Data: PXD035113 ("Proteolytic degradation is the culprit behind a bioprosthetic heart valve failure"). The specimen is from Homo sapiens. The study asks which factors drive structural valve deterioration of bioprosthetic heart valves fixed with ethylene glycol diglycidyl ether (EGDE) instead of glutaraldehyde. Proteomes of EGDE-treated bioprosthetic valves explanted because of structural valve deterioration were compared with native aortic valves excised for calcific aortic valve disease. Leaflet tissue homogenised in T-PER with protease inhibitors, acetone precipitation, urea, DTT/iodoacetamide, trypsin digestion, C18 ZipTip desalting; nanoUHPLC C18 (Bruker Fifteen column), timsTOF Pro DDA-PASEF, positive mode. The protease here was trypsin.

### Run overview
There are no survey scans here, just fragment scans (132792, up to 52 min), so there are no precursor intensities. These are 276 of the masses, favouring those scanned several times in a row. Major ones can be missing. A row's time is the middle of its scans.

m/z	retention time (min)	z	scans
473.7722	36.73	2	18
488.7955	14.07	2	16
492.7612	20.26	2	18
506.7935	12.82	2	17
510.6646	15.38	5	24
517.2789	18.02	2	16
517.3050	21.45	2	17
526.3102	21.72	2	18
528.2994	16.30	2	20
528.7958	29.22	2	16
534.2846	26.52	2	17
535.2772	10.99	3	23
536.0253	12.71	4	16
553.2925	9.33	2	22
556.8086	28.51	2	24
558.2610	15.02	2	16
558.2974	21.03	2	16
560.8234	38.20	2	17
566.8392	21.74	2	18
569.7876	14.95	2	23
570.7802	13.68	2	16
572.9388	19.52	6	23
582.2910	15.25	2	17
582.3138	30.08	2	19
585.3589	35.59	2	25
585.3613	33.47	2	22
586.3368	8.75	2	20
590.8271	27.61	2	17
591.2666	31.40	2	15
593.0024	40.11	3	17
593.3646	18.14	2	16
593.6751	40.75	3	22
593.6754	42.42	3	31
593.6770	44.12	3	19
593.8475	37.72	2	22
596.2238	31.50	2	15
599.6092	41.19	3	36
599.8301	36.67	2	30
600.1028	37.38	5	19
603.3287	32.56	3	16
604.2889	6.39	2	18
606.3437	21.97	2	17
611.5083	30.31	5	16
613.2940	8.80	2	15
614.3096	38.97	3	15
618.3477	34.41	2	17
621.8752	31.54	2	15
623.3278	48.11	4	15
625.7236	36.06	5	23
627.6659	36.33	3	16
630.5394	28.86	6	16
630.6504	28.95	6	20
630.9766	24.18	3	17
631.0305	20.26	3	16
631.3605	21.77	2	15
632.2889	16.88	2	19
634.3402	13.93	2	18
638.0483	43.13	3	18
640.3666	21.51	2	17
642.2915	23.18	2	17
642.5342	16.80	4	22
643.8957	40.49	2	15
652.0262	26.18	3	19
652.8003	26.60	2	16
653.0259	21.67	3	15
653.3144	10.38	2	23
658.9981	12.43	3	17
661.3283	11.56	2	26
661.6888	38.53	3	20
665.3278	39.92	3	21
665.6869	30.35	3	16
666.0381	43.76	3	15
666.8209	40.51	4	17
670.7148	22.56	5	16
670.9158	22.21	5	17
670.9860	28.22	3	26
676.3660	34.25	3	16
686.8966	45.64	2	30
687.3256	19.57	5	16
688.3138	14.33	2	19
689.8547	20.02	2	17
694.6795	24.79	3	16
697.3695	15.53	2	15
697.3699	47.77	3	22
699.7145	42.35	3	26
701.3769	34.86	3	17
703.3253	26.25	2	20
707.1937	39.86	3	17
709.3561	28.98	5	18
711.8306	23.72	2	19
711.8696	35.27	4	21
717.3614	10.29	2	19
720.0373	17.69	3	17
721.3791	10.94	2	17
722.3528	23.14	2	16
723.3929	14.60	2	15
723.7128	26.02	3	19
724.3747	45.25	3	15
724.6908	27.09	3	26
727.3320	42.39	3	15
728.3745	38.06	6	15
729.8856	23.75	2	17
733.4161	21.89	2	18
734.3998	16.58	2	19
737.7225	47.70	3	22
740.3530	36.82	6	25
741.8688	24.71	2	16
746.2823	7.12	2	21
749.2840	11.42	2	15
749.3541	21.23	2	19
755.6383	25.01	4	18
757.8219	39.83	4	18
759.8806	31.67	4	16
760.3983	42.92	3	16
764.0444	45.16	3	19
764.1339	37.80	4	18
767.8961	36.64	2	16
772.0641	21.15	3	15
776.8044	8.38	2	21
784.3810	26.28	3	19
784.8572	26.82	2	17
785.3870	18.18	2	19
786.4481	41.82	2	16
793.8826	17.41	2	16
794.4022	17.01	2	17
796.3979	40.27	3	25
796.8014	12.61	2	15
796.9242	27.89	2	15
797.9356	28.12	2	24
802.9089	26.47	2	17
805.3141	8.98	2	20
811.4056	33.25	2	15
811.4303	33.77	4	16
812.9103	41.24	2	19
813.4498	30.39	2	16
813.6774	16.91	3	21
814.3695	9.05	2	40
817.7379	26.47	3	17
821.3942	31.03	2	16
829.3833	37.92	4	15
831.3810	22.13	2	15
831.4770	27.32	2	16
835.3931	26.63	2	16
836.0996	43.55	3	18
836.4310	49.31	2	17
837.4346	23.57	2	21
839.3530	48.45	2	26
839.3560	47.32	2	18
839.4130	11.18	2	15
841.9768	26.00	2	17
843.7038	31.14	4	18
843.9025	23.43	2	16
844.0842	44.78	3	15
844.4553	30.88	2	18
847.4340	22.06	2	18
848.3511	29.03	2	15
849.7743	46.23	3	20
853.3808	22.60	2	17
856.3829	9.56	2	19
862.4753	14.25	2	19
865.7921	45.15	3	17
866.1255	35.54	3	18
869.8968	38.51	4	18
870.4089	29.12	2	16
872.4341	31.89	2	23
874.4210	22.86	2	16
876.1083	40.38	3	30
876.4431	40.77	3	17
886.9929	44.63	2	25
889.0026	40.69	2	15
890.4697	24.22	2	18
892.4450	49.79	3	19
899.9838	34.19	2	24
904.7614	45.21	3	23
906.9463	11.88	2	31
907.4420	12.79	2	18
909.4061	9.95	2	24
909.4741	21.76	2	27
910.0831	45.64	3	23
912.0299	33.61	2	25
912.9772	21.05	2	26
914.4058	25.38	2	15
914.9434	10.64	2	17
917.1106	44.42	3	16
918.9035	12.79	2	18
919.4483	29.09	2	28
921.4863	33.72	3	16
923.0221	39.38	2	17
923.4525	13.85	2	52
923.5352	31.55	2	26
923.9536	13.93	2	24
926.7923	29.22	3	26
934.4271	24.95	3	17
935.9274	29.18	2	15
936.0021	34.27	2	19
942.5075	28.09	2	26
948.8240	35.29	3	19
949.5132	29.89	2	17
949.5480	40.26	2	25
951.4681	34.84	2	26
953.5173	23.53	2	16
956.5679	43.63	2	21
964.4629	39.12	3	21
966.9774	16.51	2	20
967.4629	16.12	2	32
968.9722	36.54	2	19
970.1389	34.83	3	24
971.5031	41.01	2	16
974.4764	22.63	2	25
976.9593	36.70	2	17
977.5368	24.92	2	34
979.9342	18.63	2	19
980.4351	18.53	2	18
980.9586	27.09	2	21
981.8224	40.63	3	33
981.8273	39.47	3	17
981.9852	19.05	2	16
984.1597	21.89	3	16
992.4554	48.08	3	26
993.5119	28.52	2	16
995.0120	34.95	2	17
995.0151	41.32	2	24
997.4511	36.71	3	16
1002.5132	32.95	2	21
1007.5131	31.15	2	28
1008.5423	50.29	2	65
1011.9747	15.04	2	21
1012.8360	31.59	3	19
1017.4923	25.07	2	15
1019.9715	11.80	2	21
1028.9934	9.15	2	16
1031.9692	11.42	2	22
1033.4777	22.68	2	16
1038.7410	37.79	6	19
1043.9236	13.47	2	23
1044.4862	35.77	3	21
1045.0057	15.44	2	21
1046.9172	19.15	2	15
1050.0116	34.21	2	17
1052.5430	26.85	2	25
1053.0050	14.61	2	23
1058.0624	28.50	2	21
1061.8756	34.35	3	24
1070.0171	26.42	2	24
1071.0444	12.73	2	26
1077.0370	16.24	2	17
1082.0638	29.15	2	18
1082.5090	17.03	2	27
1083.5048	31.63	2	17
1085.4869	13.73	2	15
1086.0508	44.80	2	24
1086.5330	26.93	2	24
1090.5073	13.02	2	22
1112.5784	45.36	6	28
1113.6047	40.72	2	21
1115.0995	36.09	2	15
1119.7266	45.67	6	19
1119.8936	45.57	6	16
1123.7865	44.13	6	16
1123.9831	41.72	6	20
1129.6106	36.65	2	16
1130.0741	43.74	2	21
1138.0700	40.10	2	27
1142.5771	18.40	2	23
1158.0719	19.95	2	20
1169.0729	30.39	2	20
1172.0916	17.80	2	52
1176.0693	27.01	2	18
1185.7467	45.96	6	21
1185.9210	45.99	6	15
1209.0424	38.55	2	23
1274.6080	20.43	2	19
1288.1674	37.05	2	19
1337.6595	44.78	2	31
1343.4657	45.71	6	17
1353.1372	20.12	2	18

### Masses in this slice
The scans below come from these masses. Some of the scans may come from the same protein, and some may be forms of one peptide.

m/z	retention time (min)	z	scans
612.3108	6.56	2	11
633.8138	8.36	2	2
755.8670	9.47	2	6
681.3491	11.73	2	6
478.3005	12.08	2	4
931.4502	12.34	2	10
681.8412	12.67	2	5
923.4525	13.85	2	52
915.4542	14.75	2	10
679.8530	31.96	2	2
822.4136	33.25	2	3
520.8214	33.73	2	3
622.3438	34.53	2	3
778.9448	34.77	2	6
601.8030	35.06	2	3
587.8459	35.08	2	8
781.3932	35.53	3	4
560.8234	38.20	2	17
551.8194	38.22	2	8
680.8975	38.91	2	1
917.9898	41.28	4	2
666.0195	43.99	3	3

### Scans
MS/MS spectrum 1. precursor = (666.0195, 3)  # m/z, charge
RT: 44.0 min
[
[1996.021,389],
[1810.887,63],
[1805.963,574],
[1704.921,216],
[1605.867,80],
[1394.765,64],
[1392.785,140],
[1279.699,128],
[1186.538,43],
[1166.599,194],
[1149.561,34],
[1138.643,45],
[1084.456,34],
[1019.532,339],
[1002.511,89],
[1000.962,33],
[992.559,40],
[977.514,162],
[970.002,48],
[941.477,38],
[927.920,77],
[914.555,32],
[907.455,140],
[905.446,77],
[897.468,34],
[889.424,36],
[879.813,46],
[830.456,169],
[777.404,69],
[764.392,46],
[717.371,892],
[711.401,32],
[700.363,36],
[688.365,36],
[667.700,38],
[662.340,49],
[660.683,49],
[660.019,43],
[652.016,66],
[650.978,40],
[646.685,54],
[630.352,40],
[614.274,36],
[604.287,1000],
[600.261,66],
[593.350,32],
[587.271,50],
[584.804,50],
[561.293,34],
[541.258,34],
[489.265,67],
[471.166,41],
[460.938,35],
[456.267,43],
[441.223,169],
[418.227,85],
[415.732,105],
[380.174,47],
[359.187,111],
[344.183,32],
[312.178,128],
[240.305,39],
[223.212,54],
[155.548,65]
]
Peptide: (carb)-FTVDRPFLFLIYEHR
Est. probability: 85%
Identified fragments: 604.29 y4, 717.37 y5, 1805.96 y14, 1019.53 b8, 1704.92 y13, 1166.60 b9, 830.46 y6, 441.22 y3, 977.51 y7, 1392.79 b11, 1279.70 b10, 312.18 y2, 359.19 y5++, 415.73 y6++, 1002.51 b8-NH3, 1605.87 y12, 489.27 y7++, 660.02 parent-H2O+++, 688.37 b11-NH3++, 889.42 b7-NH3, 1149.56 b9-NH3

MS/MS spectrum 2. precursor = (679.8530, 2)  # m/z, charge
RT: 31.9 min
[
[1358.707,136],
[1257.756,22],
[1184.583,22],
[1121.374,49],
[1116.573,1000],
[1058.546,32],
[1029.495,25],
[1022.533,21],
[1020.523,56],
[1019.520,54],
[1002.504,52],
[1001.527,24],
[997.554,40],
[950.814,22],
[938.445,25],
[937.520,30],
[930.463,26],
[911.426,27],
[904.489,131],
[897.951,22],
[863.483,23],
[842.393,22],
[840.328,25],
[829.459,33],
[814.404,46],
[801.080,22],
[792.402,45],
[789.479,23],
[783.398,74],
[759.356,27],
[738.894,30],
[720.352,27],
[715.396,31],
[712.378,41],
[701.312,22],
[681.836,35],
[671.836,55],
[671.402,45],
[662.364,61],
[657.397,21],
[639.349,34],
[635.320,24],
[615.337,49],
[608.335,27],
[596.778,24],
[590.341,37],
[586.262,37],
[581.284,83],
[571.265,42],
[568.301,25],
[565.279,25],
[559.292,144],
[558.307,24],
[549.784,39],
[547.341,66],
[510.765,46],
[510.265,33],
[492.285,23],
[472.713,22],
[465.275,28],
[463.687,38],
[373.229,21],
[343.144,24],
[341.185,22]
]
Peptide: ELPDLEDLMKR
Est. probability: 99%
Identified fragments: 1116.57 y9, 1358.71 parent, 904.49 y7, 547.34 y4, 662.36 y5, 1020.52 y8 isotope, 1019.52 y8, 1002.50 y8-NH3, 615.34 y10++, 549.78 y9-H2O++, 510.27 y8++, 568.30 b5, 1001.53 y8-H2O, 1184.58 b10, 373.23 internal LMK

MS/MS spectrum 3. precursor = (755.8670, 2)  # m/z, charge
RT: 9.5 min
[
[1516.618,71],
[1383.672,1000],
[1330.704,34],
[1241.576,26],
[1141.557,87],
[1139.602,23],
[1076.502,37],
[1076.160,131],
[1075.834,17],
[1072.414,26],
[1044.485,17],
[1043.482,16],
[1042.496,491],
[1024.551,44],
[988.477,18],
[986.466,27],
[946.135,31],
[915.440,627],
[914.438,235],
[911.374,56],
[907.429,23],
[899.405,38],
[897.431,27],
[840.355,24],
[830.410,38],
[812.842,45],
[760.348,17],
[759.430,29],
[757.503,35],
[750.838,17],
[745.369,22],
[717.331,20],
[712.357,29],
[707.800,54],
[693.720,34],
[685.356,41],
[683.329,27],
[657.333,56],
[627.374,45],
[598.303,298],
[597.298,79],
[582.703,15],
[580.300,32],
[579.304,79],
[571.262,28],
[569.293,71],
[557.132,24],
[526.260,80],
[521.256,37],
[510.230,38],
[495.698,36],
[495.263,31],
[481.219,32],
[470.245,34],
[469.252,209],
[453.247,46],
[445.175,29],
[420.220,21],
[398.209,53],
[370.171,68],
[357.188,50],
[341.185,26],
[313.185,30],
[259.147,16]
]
Peptide: GAP(ox)GAVGAP(ox)GPAGATGDR
Est. probability: 25%
Not ruled out: GAP(ox)GAVGAPGP(ox)AGATGDR (prob. 15%)
Identified fragments, assuming the first: 1042.50 y12, 914.44 y10, 1141.56 y13, 526.26 b7, 597.30 b8, 370.17 b5

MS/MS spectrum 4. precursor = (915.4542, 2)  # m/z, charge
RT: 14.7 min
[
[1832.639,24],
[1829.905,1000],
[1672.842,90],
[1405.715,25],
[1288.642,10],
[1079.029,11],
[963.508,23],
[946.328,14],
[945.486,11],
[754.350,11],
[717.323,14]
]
Peptide: none found

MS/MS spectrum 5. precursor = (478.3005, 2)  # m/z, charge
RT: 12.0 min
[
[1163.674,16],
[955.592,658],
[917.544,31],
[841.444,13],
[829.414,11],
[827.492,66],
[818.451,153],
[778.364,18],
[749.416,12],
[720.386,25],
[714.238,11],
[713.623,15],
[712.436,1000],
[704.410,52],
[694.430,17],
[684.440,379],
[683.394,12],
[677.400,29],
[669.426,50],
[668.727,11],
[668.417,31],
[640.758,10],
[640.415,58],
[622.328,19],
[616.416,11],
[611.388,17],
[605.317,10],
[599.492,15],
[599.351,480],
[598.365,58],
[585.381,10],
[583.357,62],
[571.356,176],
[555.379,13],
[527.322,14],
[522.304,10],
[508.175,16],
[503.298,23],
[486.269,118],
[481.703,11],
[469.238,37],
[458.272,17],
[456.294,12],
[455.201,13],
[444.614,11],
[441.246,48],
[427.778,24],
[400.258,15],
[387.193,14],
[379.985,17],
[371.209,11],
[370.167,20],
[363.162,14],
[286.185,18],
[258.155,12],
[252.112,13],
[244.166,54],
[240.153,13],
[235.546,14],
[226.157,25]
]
Peptide: TREVLLPK
Est. probability: 98%
Identified fragments: 712.44 b6, 955.59 parent, 599.35 b5, 684.44 a6, 571.36 a5, 486.27 b4, 244.17 y2, 469.24 b4-NH3, 226.16 y2-H2O, 427.78 y7++, 370.17 b3-NH3, 694.43 b6-H2O, 458.27 a4, 387.19 b3, 258.16 b2

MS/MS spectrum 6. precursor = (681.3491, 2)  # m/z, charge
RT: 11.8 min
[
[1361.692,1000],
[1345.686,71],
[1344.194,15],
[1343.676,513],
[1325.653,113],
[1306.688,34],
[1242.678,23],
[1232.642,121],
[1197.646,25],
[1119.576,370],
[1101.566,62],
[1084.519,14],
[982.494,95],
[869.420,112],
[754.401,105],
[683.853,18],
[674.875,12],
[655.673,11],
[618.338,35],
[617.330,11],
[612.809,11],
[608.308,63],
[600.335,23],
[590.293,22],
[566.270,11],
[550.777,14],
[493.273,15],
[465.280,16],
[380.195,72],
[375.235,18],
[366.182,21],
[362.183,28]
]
Peptide: ELHLDHNQISR
Est. probability: 99%
Identified fragments: 1361.69 parent, 1119.58 y9, 1232.64 y10, 869.42 y7, 754.40 y6, 982.49 y8, 380.20 b3, 608.31 b5, 1101.57 y9-H2O, 362.18 b3-H2O, 590.29 b5-H2O, 375.24 y3, 465.28 a4, 493.27 b4, 550.78 b9++, 617.33 y5

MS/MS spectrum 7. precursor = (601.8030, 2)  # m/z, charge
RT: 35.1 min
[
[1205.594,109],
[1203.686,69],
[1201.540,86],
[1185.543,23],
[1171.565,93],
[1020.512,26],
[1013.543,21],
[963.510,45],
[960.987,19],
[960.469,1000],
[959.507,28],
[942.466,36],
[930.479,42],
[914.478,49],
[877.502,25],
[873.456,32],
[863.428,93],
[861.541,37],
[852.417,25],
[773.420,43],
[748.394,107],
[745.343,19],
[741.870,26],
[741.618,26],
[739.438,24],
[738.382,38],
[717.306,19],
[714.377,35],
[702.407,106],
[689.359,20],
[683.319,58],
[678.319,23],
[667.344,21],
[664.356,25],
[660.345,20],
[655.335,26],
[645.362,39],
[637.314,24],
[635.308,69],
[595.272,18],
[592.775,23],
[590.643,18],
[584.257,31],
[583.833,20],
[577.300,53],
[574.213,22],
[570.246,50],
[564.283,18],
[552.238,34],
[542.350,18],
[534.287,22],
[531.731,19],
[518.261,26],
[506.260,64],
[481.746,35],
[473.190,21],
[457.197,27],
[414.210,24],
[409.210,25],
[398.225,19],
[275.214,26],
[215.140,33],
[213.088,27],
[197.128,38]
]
Relative to scan 2, this peptide measures about 156.10 Da lighter. Shifted by that mass: that scan's y5 to 506.26 (y4 here), y7 to 748.39 (y6 here), y8 to 863.43 (y7 here), y9 to 960.47 (y8 here).
Peptide: ELPDLEDLMK
Est. probability: 99%
Identified fragments: 960.47 y8, 748.39 y6, 863.43 y7, 635.31 y5, 506.26 y4, 570.25 internal PDLED, 942.47 y8-H2O, 215.14 a2, 213.09 internal PD, 473.19 internal DLED

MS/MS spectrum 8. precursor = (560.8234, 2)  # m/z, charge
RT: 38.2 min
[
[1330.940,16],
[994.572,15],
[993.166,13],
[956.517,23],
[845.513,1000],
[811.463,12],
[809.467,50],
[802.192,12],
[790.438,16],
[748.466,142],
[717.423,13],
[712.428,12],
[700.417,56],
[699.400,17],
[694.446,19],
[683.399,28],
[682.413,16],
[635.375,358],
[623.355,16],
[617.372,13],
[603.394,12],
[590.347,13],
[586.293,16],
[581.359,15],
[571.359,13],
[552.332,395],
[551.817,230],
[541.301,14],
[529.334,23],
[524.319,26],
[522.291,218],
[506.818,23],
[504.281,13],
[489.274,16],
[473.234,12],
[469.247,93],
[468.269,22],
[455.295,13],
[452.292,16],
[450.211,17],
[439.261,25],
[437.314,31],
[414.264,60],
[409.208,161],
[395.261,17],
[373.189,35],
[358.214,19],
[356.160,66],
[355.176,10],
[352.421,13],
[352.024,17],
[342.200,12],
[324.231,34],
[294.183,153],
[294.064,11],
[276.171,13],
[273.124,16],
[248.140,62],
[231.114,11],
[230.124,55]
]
Peptide: QFPILLDFK
Est. probability: 99%
Identified fragments: 845.51 y7, 635.38 y5, 551.82 parent-H2O++, 522.29 y4, 409.21 y3, 294.18 y2, 748.47 y6, 469.25 b4-NH3, 356.16 b3-NH3, 248.14 a2, 809.47 b7-H2O, 373.19 b3, 324.23 internal PIL, 437.31 internal PILL, 956.52 b8-H2O, 468.27 b4-H2O, 358.21 internal FPI, 489.27 internal LLDF, 276.17 y2-H2O, 617.37 y5-H2O, 504.28 y4-H2O, 712.43 b6, 342.20 internal LLD, 355.18 b3-H2O

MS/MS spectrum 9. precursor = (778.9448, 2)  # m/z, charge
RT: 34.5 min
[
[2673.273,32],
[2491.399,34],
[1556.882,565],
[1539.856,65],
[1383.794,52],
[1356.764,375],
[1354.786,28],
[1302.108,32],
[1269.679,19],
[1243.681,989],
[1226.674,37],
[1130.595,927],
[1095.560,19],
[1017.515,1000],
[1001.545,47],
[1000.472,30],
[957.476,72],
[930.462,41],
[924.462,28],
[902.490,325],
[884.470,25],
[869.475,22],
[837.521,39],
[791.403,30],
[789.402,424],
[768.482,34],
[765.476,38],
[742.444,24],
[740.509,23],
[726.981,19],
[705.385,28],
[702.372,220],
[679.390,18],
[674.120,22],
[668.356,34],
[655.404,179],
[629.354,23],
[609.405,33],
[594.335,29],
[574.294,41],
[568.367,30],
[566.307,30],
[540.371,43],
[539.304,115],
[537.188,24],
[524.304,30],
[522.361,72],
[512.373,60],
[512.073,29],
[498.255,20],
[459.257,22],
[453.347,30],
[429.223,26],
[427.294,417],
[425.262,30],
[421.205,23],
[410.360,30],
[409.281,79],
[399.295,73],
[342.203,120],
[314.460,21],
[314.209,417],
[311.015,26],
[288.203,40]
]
Peptide: SLILLDLSYNHLR
Est. probability: 99%
Identified fragments: 1017.52 y8, 1243.68 y10, 1130.60 y9, 1556.88 parent, 789.40 y6, 314.21 b3, 427.29 b4, 1356.76 y11, 902.49 y7, 702.37 y5, 655.40 b6, 342.20 internal LLD, 539.30 y4, 409.28 b4-H2O, 399.30 a4, 522.36 b5-H2O, 540.37 b5, 288.20 y2, 837.52 b8-H2O, 1226.67 y10-NH3, 768.48 b7, 453.35 internal LILL, 1000.47 y8-NH3, 425.26 y3, 884.47 y7-H2O, 1269.68 b11

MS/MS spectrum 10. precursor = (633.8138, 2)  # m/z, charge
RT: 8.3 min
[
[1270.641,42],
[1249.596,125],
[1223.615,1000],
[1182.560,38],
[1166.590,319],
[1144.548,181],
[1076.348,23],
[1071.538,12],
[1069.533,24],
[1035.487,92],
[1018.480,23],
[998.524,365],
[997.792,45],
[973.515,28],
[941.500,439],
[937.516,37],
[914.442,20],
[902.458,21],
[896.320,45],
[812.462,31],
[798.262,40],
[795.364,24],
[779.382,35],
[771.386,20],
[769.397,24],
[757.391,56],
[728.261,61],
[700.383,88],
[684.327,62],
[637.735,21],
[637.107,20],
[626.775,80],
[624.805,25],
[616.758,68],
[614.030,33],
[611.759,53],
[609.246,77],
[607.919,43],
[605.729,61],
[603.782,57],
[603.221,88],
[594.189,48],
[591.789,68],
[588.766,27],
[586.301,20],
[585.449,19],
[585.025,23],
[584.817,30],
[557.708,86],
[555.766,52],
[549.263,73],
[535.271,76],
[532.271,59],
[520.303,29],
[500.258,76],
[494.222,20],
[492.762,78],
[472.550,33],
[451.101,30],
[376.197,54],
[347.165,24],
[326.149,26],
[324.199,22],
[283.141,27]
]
Peptide: (carb)-GPAGPSGPAGKDGR
Est. probability: 65%
Identified fragments: 1166.59 y13, 1035.49 b12, 700.38 y7, 535.27 y12++, 757.39 y8, 326.15 b4, 624.81 parent-H2O++, 347.17 y3, 1069.53 y12, 902.46 b11-H2O, 586.30 y6-NH3

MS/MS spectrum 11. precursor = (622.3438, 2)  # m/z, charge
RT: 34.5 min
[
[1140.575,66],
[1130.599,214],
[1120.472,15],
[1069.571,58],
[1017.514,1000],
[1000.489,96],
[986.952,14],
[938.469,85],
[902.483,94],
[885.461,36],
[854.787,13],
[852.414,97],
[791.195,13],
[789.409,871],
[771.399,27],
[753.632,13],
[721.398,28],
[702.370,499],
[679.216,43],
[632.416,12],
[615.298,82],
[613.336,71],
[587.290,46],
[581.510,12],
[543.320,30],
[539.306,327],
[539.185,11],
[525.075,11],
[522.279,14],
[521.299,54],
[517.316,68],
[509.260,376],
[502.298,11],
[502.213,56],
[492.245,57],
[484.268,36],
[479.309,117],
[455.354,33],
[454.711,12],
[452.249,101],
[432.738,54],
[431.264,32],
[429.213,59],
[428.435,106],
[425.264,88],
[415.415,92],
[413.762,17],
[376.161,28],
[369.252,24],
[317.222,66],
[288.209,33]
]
Compared with scan 9, this peptide measures about 313.20 Da lighter. The peaks in common include that scan's y3, y4, y5, y6, y7, y8 and y9.
Peptide: LLDLSYNHLR
Est. probability: 99%
Identified fragments: 1017.51 y8, 789.41 y6, 702.37 y5, 509.26 y8++, 539.31 y4, 1130.60 y9, 1000.49 y8-NH3, 902.48 y7, 425.26 y3, 938.47 b8-H2O, 613.34 parent-H2O++, 1069.57 b9, 521.30 y4-H2O, 885.46 y7-NH3, 771.40 y6-H2O, 522.28 y4-NH3

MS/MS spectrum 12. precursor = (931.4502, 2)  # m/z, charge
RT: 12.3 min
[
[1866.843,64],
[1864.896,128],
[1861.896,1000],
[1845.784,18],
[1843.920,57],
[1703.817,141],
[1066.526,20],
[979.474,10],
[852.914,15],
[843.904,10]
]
Peptide: none found

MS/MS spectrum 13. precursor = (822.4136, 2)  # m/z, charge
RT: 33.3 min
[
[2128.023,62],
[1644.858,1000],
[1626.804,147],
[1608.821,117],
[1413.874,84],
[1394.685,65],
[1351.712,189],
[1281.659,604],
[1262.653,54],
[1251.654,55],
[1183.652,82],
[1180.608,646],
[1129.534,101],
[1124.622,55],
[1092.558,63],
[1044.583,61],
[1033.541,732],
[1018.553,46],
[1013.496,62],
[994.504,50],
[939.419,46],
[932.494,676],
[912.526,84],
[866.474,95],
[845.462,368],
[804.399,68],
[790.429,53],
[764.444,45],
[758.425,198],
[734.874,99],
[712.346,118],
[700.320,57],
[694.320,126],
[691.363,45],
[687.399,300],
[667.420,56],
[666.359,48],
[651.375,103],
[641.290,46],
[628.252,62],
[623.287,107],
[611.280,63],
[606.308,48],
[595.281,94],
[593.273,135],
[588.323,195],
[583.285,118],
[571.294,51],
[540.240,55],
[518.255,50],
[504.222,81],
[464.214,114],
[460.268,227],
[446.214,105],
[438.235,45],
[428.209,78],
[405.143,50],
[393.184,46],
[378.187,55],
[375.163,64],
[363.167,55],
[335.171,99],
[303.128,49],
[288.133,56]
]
Peptide: ASGFTFTSSAVQWVR
Est. probability: 99%
Identified fragments: 1033.54 y9, 932.49 y8, 1180.61 y10, 1281.66 y11, 845.46 y7, 687.40 y5, 460.27 y3, 758.43 y6, 588.32 y4, 593.27 b6-H2O, 694.32 b7-H2O, 583.29 a6, 464.21 b5, 335.17 a4, 734.87 y13-NH3++, 611.28 b6, 363.17 b4, 571.29 y4-NH3, 939.42 b10-H2O

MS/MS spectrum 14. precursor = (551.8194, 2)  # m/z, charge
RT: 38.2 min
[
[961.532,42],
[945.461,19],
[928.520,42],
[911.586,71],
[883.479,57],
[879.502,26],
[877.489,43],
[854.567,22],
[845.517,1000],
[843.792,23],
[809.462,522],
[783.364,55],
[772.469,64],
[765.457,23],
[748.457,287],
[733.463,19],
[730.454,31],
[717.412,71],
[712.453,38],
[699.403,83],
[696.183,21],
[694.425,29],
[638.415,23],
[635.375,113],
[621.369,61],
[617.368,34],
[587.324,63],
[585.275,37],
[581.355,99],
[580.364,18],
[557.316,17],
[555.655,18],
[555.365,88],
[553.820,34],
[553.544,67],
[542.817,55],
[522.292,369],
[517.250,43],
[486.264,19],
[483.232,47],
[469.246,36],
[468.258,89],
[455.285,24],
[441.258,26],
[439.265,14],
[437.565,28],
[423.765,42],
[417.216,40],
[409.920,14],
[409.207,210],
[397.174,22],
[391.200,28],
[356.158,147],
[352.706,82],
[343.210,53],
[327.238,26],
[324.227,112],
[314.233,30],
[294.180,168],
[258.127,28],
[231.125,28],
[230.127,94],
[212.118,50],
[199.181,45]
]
Peptide: unknown

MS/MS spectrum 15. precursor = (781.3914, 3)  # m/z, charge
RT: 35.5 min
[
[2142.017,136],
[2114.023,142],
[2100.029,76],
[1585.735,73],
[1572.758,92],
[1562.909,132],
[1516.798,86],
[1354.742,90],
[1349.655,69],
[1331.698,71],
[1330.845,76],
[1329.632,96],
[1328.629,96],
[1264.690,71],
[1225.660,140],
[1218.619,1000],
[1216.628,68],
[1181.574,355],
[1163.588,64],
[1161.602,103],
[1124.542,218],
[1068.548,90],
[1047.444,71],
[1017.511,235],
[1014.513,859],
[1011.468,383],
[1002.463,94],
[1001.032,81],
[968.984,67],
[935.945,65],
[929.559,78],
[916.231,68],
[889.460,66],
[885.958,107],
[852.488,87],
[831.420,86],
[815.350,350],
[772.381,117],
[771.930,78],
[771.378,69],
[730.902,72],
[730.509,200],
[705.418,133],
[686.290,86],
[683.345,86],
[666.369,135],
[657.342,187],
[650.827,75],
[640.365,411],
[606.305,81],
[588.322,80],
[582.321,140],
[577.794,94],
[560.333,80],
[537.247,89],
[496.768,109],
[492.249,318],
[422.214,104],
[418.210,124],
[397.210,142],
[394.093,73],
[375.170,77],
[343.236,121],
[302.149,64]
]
Peptide: LNDGHFMPVLGFGT(-h2o)YAPAEVPK
Est. probability: 35%
Identified fragments: 1218.62 y12, 1014.51 y10, 640.37 y6, 1011.47 b9, 1181.57 b11, 815.35 b7, 1124.54 b10, 657.34 y13-H2O++, 397.21 internal PAEV, 343.24 y3, 1161.60 y11, 1329.63 b12 isotope, 1328.63 b12, 537.25 b5, 1331.70 y13, 935.95 b18++, 1163.59 b11-H2O

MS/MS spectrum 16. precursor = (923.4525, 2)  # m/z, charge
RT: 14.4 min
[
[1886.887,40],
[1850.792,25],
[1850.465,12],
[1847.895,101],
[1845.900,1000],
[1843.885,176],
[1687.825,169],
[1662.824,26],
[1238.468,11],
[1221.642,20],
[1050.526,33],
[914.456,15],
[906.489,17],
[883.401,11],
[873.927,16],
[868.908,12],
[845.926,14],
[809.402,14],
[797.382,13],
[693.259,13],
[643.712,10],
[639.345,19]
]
Peptide: TGP(ox)P(ox)GPSGISGPP(ox)GPP(ox)GPAGK
Est. probability: 15%
Not ruled out: TGPP(ox)GP(ox)SGISGPP(ox)GPP(ox)GPAGK (prob. 15%)
Identified fragments, assuming the first: 1845.90 parent, 1687.83 y19, 1050.53 y12, 639.35 y7, 914.46 parent-H2O++, 809.40 y9, 883.40 b10

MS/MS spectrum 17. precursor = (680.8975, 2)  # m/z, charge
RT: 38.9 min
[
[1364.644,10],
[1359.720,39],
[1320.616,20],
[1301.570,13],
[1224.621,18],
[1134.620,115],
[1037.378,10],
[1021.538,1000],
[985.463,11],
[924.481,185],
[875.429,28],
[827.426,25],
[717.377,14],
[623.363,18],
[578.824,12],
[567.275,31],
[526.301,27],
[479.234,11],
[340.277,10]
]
Peptide: IIIPPFLAYGEK
Est. probability: 90%
Identified fragments: 1021.54 y9, 924.48 y8, 1134.62 y10, 567.28 y5, 526.30 internal PPFLA, 827.43 y7

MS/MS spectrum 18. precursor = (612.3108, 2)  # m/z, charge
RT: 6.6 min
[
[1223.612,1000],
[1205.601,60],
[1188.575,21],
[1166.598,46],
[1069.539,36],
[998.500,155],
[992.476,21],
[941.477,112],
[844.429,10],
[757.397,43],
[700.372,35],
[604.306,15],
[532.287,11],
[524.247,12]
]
Peptide: GPAGPSGPAGKDGR
Est. probability: 99%
Identified fragments: 1223.61 parent, 998.50 y11, 941.48 y10, 1166.60 y13, 757.40 y8, 1069.54 y12, 700.37 y7, 992.48 b12, 524.25 b7, 532.29 y5, 844.43 y9

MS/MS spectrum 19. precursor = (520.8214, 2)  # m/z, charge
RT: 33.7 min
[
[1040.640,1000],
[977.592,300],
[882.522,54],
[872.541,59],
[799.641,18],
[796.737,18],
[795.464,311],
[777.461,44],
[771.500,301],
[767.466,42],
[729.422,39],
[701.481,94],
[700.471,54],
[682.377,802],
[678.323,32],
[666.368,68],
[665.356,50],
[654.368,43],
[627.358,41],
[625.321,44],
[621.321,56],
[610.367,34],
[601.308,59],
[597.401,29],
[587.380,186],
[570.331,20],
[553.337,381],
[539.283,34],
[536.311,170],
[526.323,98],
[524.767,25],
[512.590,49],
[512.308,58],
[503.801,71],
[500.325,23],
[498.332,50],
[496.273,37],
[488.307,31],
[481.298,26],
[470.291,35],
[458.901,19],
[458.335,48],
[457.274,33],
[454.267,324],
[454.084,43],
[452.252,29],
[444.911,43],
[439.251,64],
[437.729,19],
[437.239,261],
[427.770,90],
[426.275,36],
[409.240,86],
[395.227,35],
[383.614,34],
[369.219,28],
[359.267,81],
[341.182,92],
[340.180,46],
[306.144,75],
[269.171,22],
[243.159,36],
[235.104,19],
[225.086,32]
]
Peptide: unidentified

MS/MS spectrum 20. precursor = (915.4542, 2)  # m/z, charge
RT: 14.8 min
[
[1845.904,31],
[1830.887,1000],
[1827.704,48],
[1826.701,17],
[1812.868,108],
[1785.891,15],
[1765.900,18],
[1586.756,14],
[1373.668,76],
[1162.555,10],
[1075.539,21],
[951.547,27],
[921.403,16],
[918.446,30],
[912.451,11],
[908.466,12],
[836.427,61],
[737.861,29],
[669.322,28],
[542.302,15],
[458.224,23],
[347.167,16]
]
Peptide: unidentified

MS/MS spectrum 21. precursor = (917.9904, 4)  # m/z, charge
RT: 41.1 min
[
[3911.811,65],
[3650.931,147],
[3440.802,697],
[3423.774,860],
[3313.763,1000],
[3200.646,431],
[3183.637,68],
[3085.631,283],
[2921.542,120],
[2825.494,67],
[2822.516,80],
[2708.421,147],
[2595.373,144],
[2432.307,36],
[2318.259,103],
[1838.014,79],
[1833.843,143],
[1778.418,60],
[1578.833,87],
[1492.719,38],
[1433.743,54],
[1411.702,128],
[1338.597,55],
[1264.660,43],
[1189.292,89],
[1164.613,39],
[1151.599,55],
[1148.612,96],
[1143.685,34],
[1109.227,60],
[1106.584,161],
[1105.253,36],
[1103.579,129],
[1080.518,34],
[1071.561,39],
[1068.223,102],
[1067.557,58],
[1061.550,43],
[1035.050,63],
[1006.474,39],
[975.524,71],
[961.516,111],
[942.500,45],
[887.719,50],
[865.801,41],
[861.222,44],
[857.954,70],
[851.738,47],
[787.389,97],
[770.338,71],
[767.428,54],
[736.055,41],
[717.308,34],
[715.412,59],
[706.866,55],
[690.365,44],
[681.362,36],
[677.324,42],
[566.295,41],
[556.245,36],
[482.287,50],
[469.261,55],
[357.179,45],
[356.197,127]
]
Peptide: NLQLDYVDLYLIHFPVSVKPGEEVIPKDENGK
Est. probability: 90%
Identified fragments: 3313.76 y29, 3423.77 y30-H2O, 3200.65 y28, 3085.63 y27, 2595.37 y23, 1103.58 y20++, 1411.70 y13, 356.20 b3, 961.52 y18++, 787.39 y7, 3183.64 y28-NH3, 1035.05 y19++, 1067.56 y28+++, 1151.60 y21-NH3++, 357.18 internal QLD, 690.37 y19+++, 865.80 y23+++, 736.06 y20+++, 566.30 b5-H2O, 1105.25 y29+++, 2432.31 y22

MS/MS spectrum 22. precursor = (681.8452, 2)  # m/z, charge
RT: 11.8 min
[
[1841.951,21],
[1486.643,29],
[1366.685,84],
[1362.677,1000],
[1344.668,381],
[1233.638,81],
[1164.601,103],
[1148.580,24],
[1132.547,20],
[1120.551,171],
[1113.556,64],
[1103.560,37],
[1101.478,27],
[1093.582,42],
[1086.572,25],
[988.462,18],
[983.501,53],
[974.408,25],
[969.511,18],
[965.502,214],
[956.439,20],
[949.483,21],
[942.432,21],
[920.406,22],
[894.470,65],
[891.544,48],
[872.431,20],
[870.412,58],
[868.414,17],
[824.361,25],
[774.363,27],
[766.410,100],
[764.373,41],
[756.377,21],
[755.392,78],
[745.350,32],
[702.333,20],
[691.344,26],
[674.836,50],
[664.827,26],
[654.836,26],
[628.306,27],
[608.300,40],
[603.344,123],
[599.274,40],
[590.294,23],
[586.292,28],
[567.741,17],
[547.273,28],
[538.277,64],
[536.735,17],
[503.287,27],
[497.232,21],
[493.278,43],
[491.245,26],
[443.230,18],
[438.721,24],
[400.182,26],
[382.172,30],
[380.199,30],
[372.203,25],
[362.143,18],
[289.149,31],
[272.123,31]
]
Against scan 6, this peptide measures about 0.99 Da heavier. Recurring here: scan 6's b3, b4 and b5. Shifted by that mass: that scan's y6 to 755.39, y7 to 870.41, y8 to 983.50, y9 to 1120.55, y10 to 1233.64.
Peptide: ELHLDHN(deam)QISR
Est. probability: 90%
Not ruled out: ELHLDHNQ(deam)ISR (prob. 5%)
Identified fragments, assuming the first: 1362.68 parent, 1120.55 y9, 1233.64 y10, 755.39 y6, 870.41 y7, 983.50 y8, 493.28 b4, 608.30 b5, 745.35 b6, 380.20 b3, 503.29 y4, 590.29 b5-H2O, 988.46 b8

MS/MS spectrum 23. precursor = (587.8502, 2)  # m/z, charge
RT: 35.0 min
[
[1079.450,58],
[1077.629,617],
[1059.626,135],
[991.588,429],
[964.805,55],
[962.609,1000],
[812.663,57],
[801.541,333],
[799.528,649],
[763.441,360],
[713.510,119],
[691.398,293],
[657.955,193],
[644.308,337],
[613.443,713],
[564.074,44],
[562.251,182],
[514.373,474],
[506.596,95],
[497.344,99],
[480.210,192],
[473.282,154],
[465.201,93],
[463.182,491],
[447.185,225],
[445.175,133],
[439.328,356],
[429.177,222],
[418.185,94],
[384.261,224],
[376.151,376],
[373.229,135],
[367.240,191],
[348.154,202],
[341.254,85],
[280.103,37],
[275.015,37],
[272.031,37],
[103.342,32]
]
Peptide: not identified

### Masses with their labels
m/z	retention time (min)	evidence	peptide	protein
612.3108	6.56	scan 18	GPAGPSGPAGKDGR	COL1A2
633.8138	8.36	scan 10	(carb)-GPAGPSGPAGKDGR (uncertain)	COL1A2, if the peptide is right
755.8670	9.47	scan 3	GAP(ox)GAVGAP(ox)GPAGATGDR (only a guess)	COL1A2, if the peptide is right
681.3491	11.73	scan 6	ELHLDHNQISR	FMOD
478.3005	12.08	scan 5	TREVLLPK	SERPIND1
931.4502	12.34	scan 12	not assigned	-
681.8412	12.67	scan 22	ELHLDHN(deam)QISR (site uncertain)	FMOD
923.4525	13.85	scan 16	TGP(ox)P(ox)GPSGISGPP(ox)GPP(ox)GPAGK (only a guess)	COL1A2, if the peptide is right
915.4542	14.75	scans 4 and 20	not assigned	-
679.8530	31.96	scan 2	ELPDLEDLMKR	GLOD4
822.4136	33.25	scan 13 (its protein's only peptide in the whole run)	ASGFTFTSSAVQWVR	IGHV1-58 (rests on one peptide)
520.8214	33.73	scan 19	not assigned	-
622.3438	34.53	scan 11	LLDLSYNHLR	FMOD
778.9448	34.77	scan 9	SLILLDLSYNHLR	FMOD
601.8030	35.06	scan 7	ELPDLEDLMK	GLOD4
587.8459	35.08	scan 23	not assigned	-
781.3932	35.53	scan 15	LNDGHFMPVLGFGT(-h2o)YAPAEVPK (only a guess)	AKR1C1 (or a close relative), if the peptide is right
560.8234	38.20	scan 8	QFPILLDFK	SERPIND1
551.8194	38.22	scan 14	not assigned	-
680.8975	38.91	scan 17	IIIPPFLAYGEK	FKBP10
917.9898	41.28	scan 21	NLQLDYVDLYLIHFPVSVKPGEEVIPKDENGK	AKR1C1 (or a close relative)
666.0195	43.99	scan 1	(carb)-FTVDRPFLFLIYEHR	SERPIND1

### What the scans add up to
- Scans 1, 5 and 8: 3 peptides of Heparin cofactor 2 (SERPIND1, P05546). These scans cover residues 229-237, 389-396 and 469-483 of its 499 residues.
- Scans 2 and 7: 2 peptides of Glyoxalase domain-containing protein 4 (GLOD4, Q9HC38). These scans cover residues 225-235 of its 313 residues.
- Scans 6, 9, 11 and 22: 3 peptides of Fibromodulin (FMOD, Q06828). These scans cover residues 180-190 and 224-236 of its 376 residues.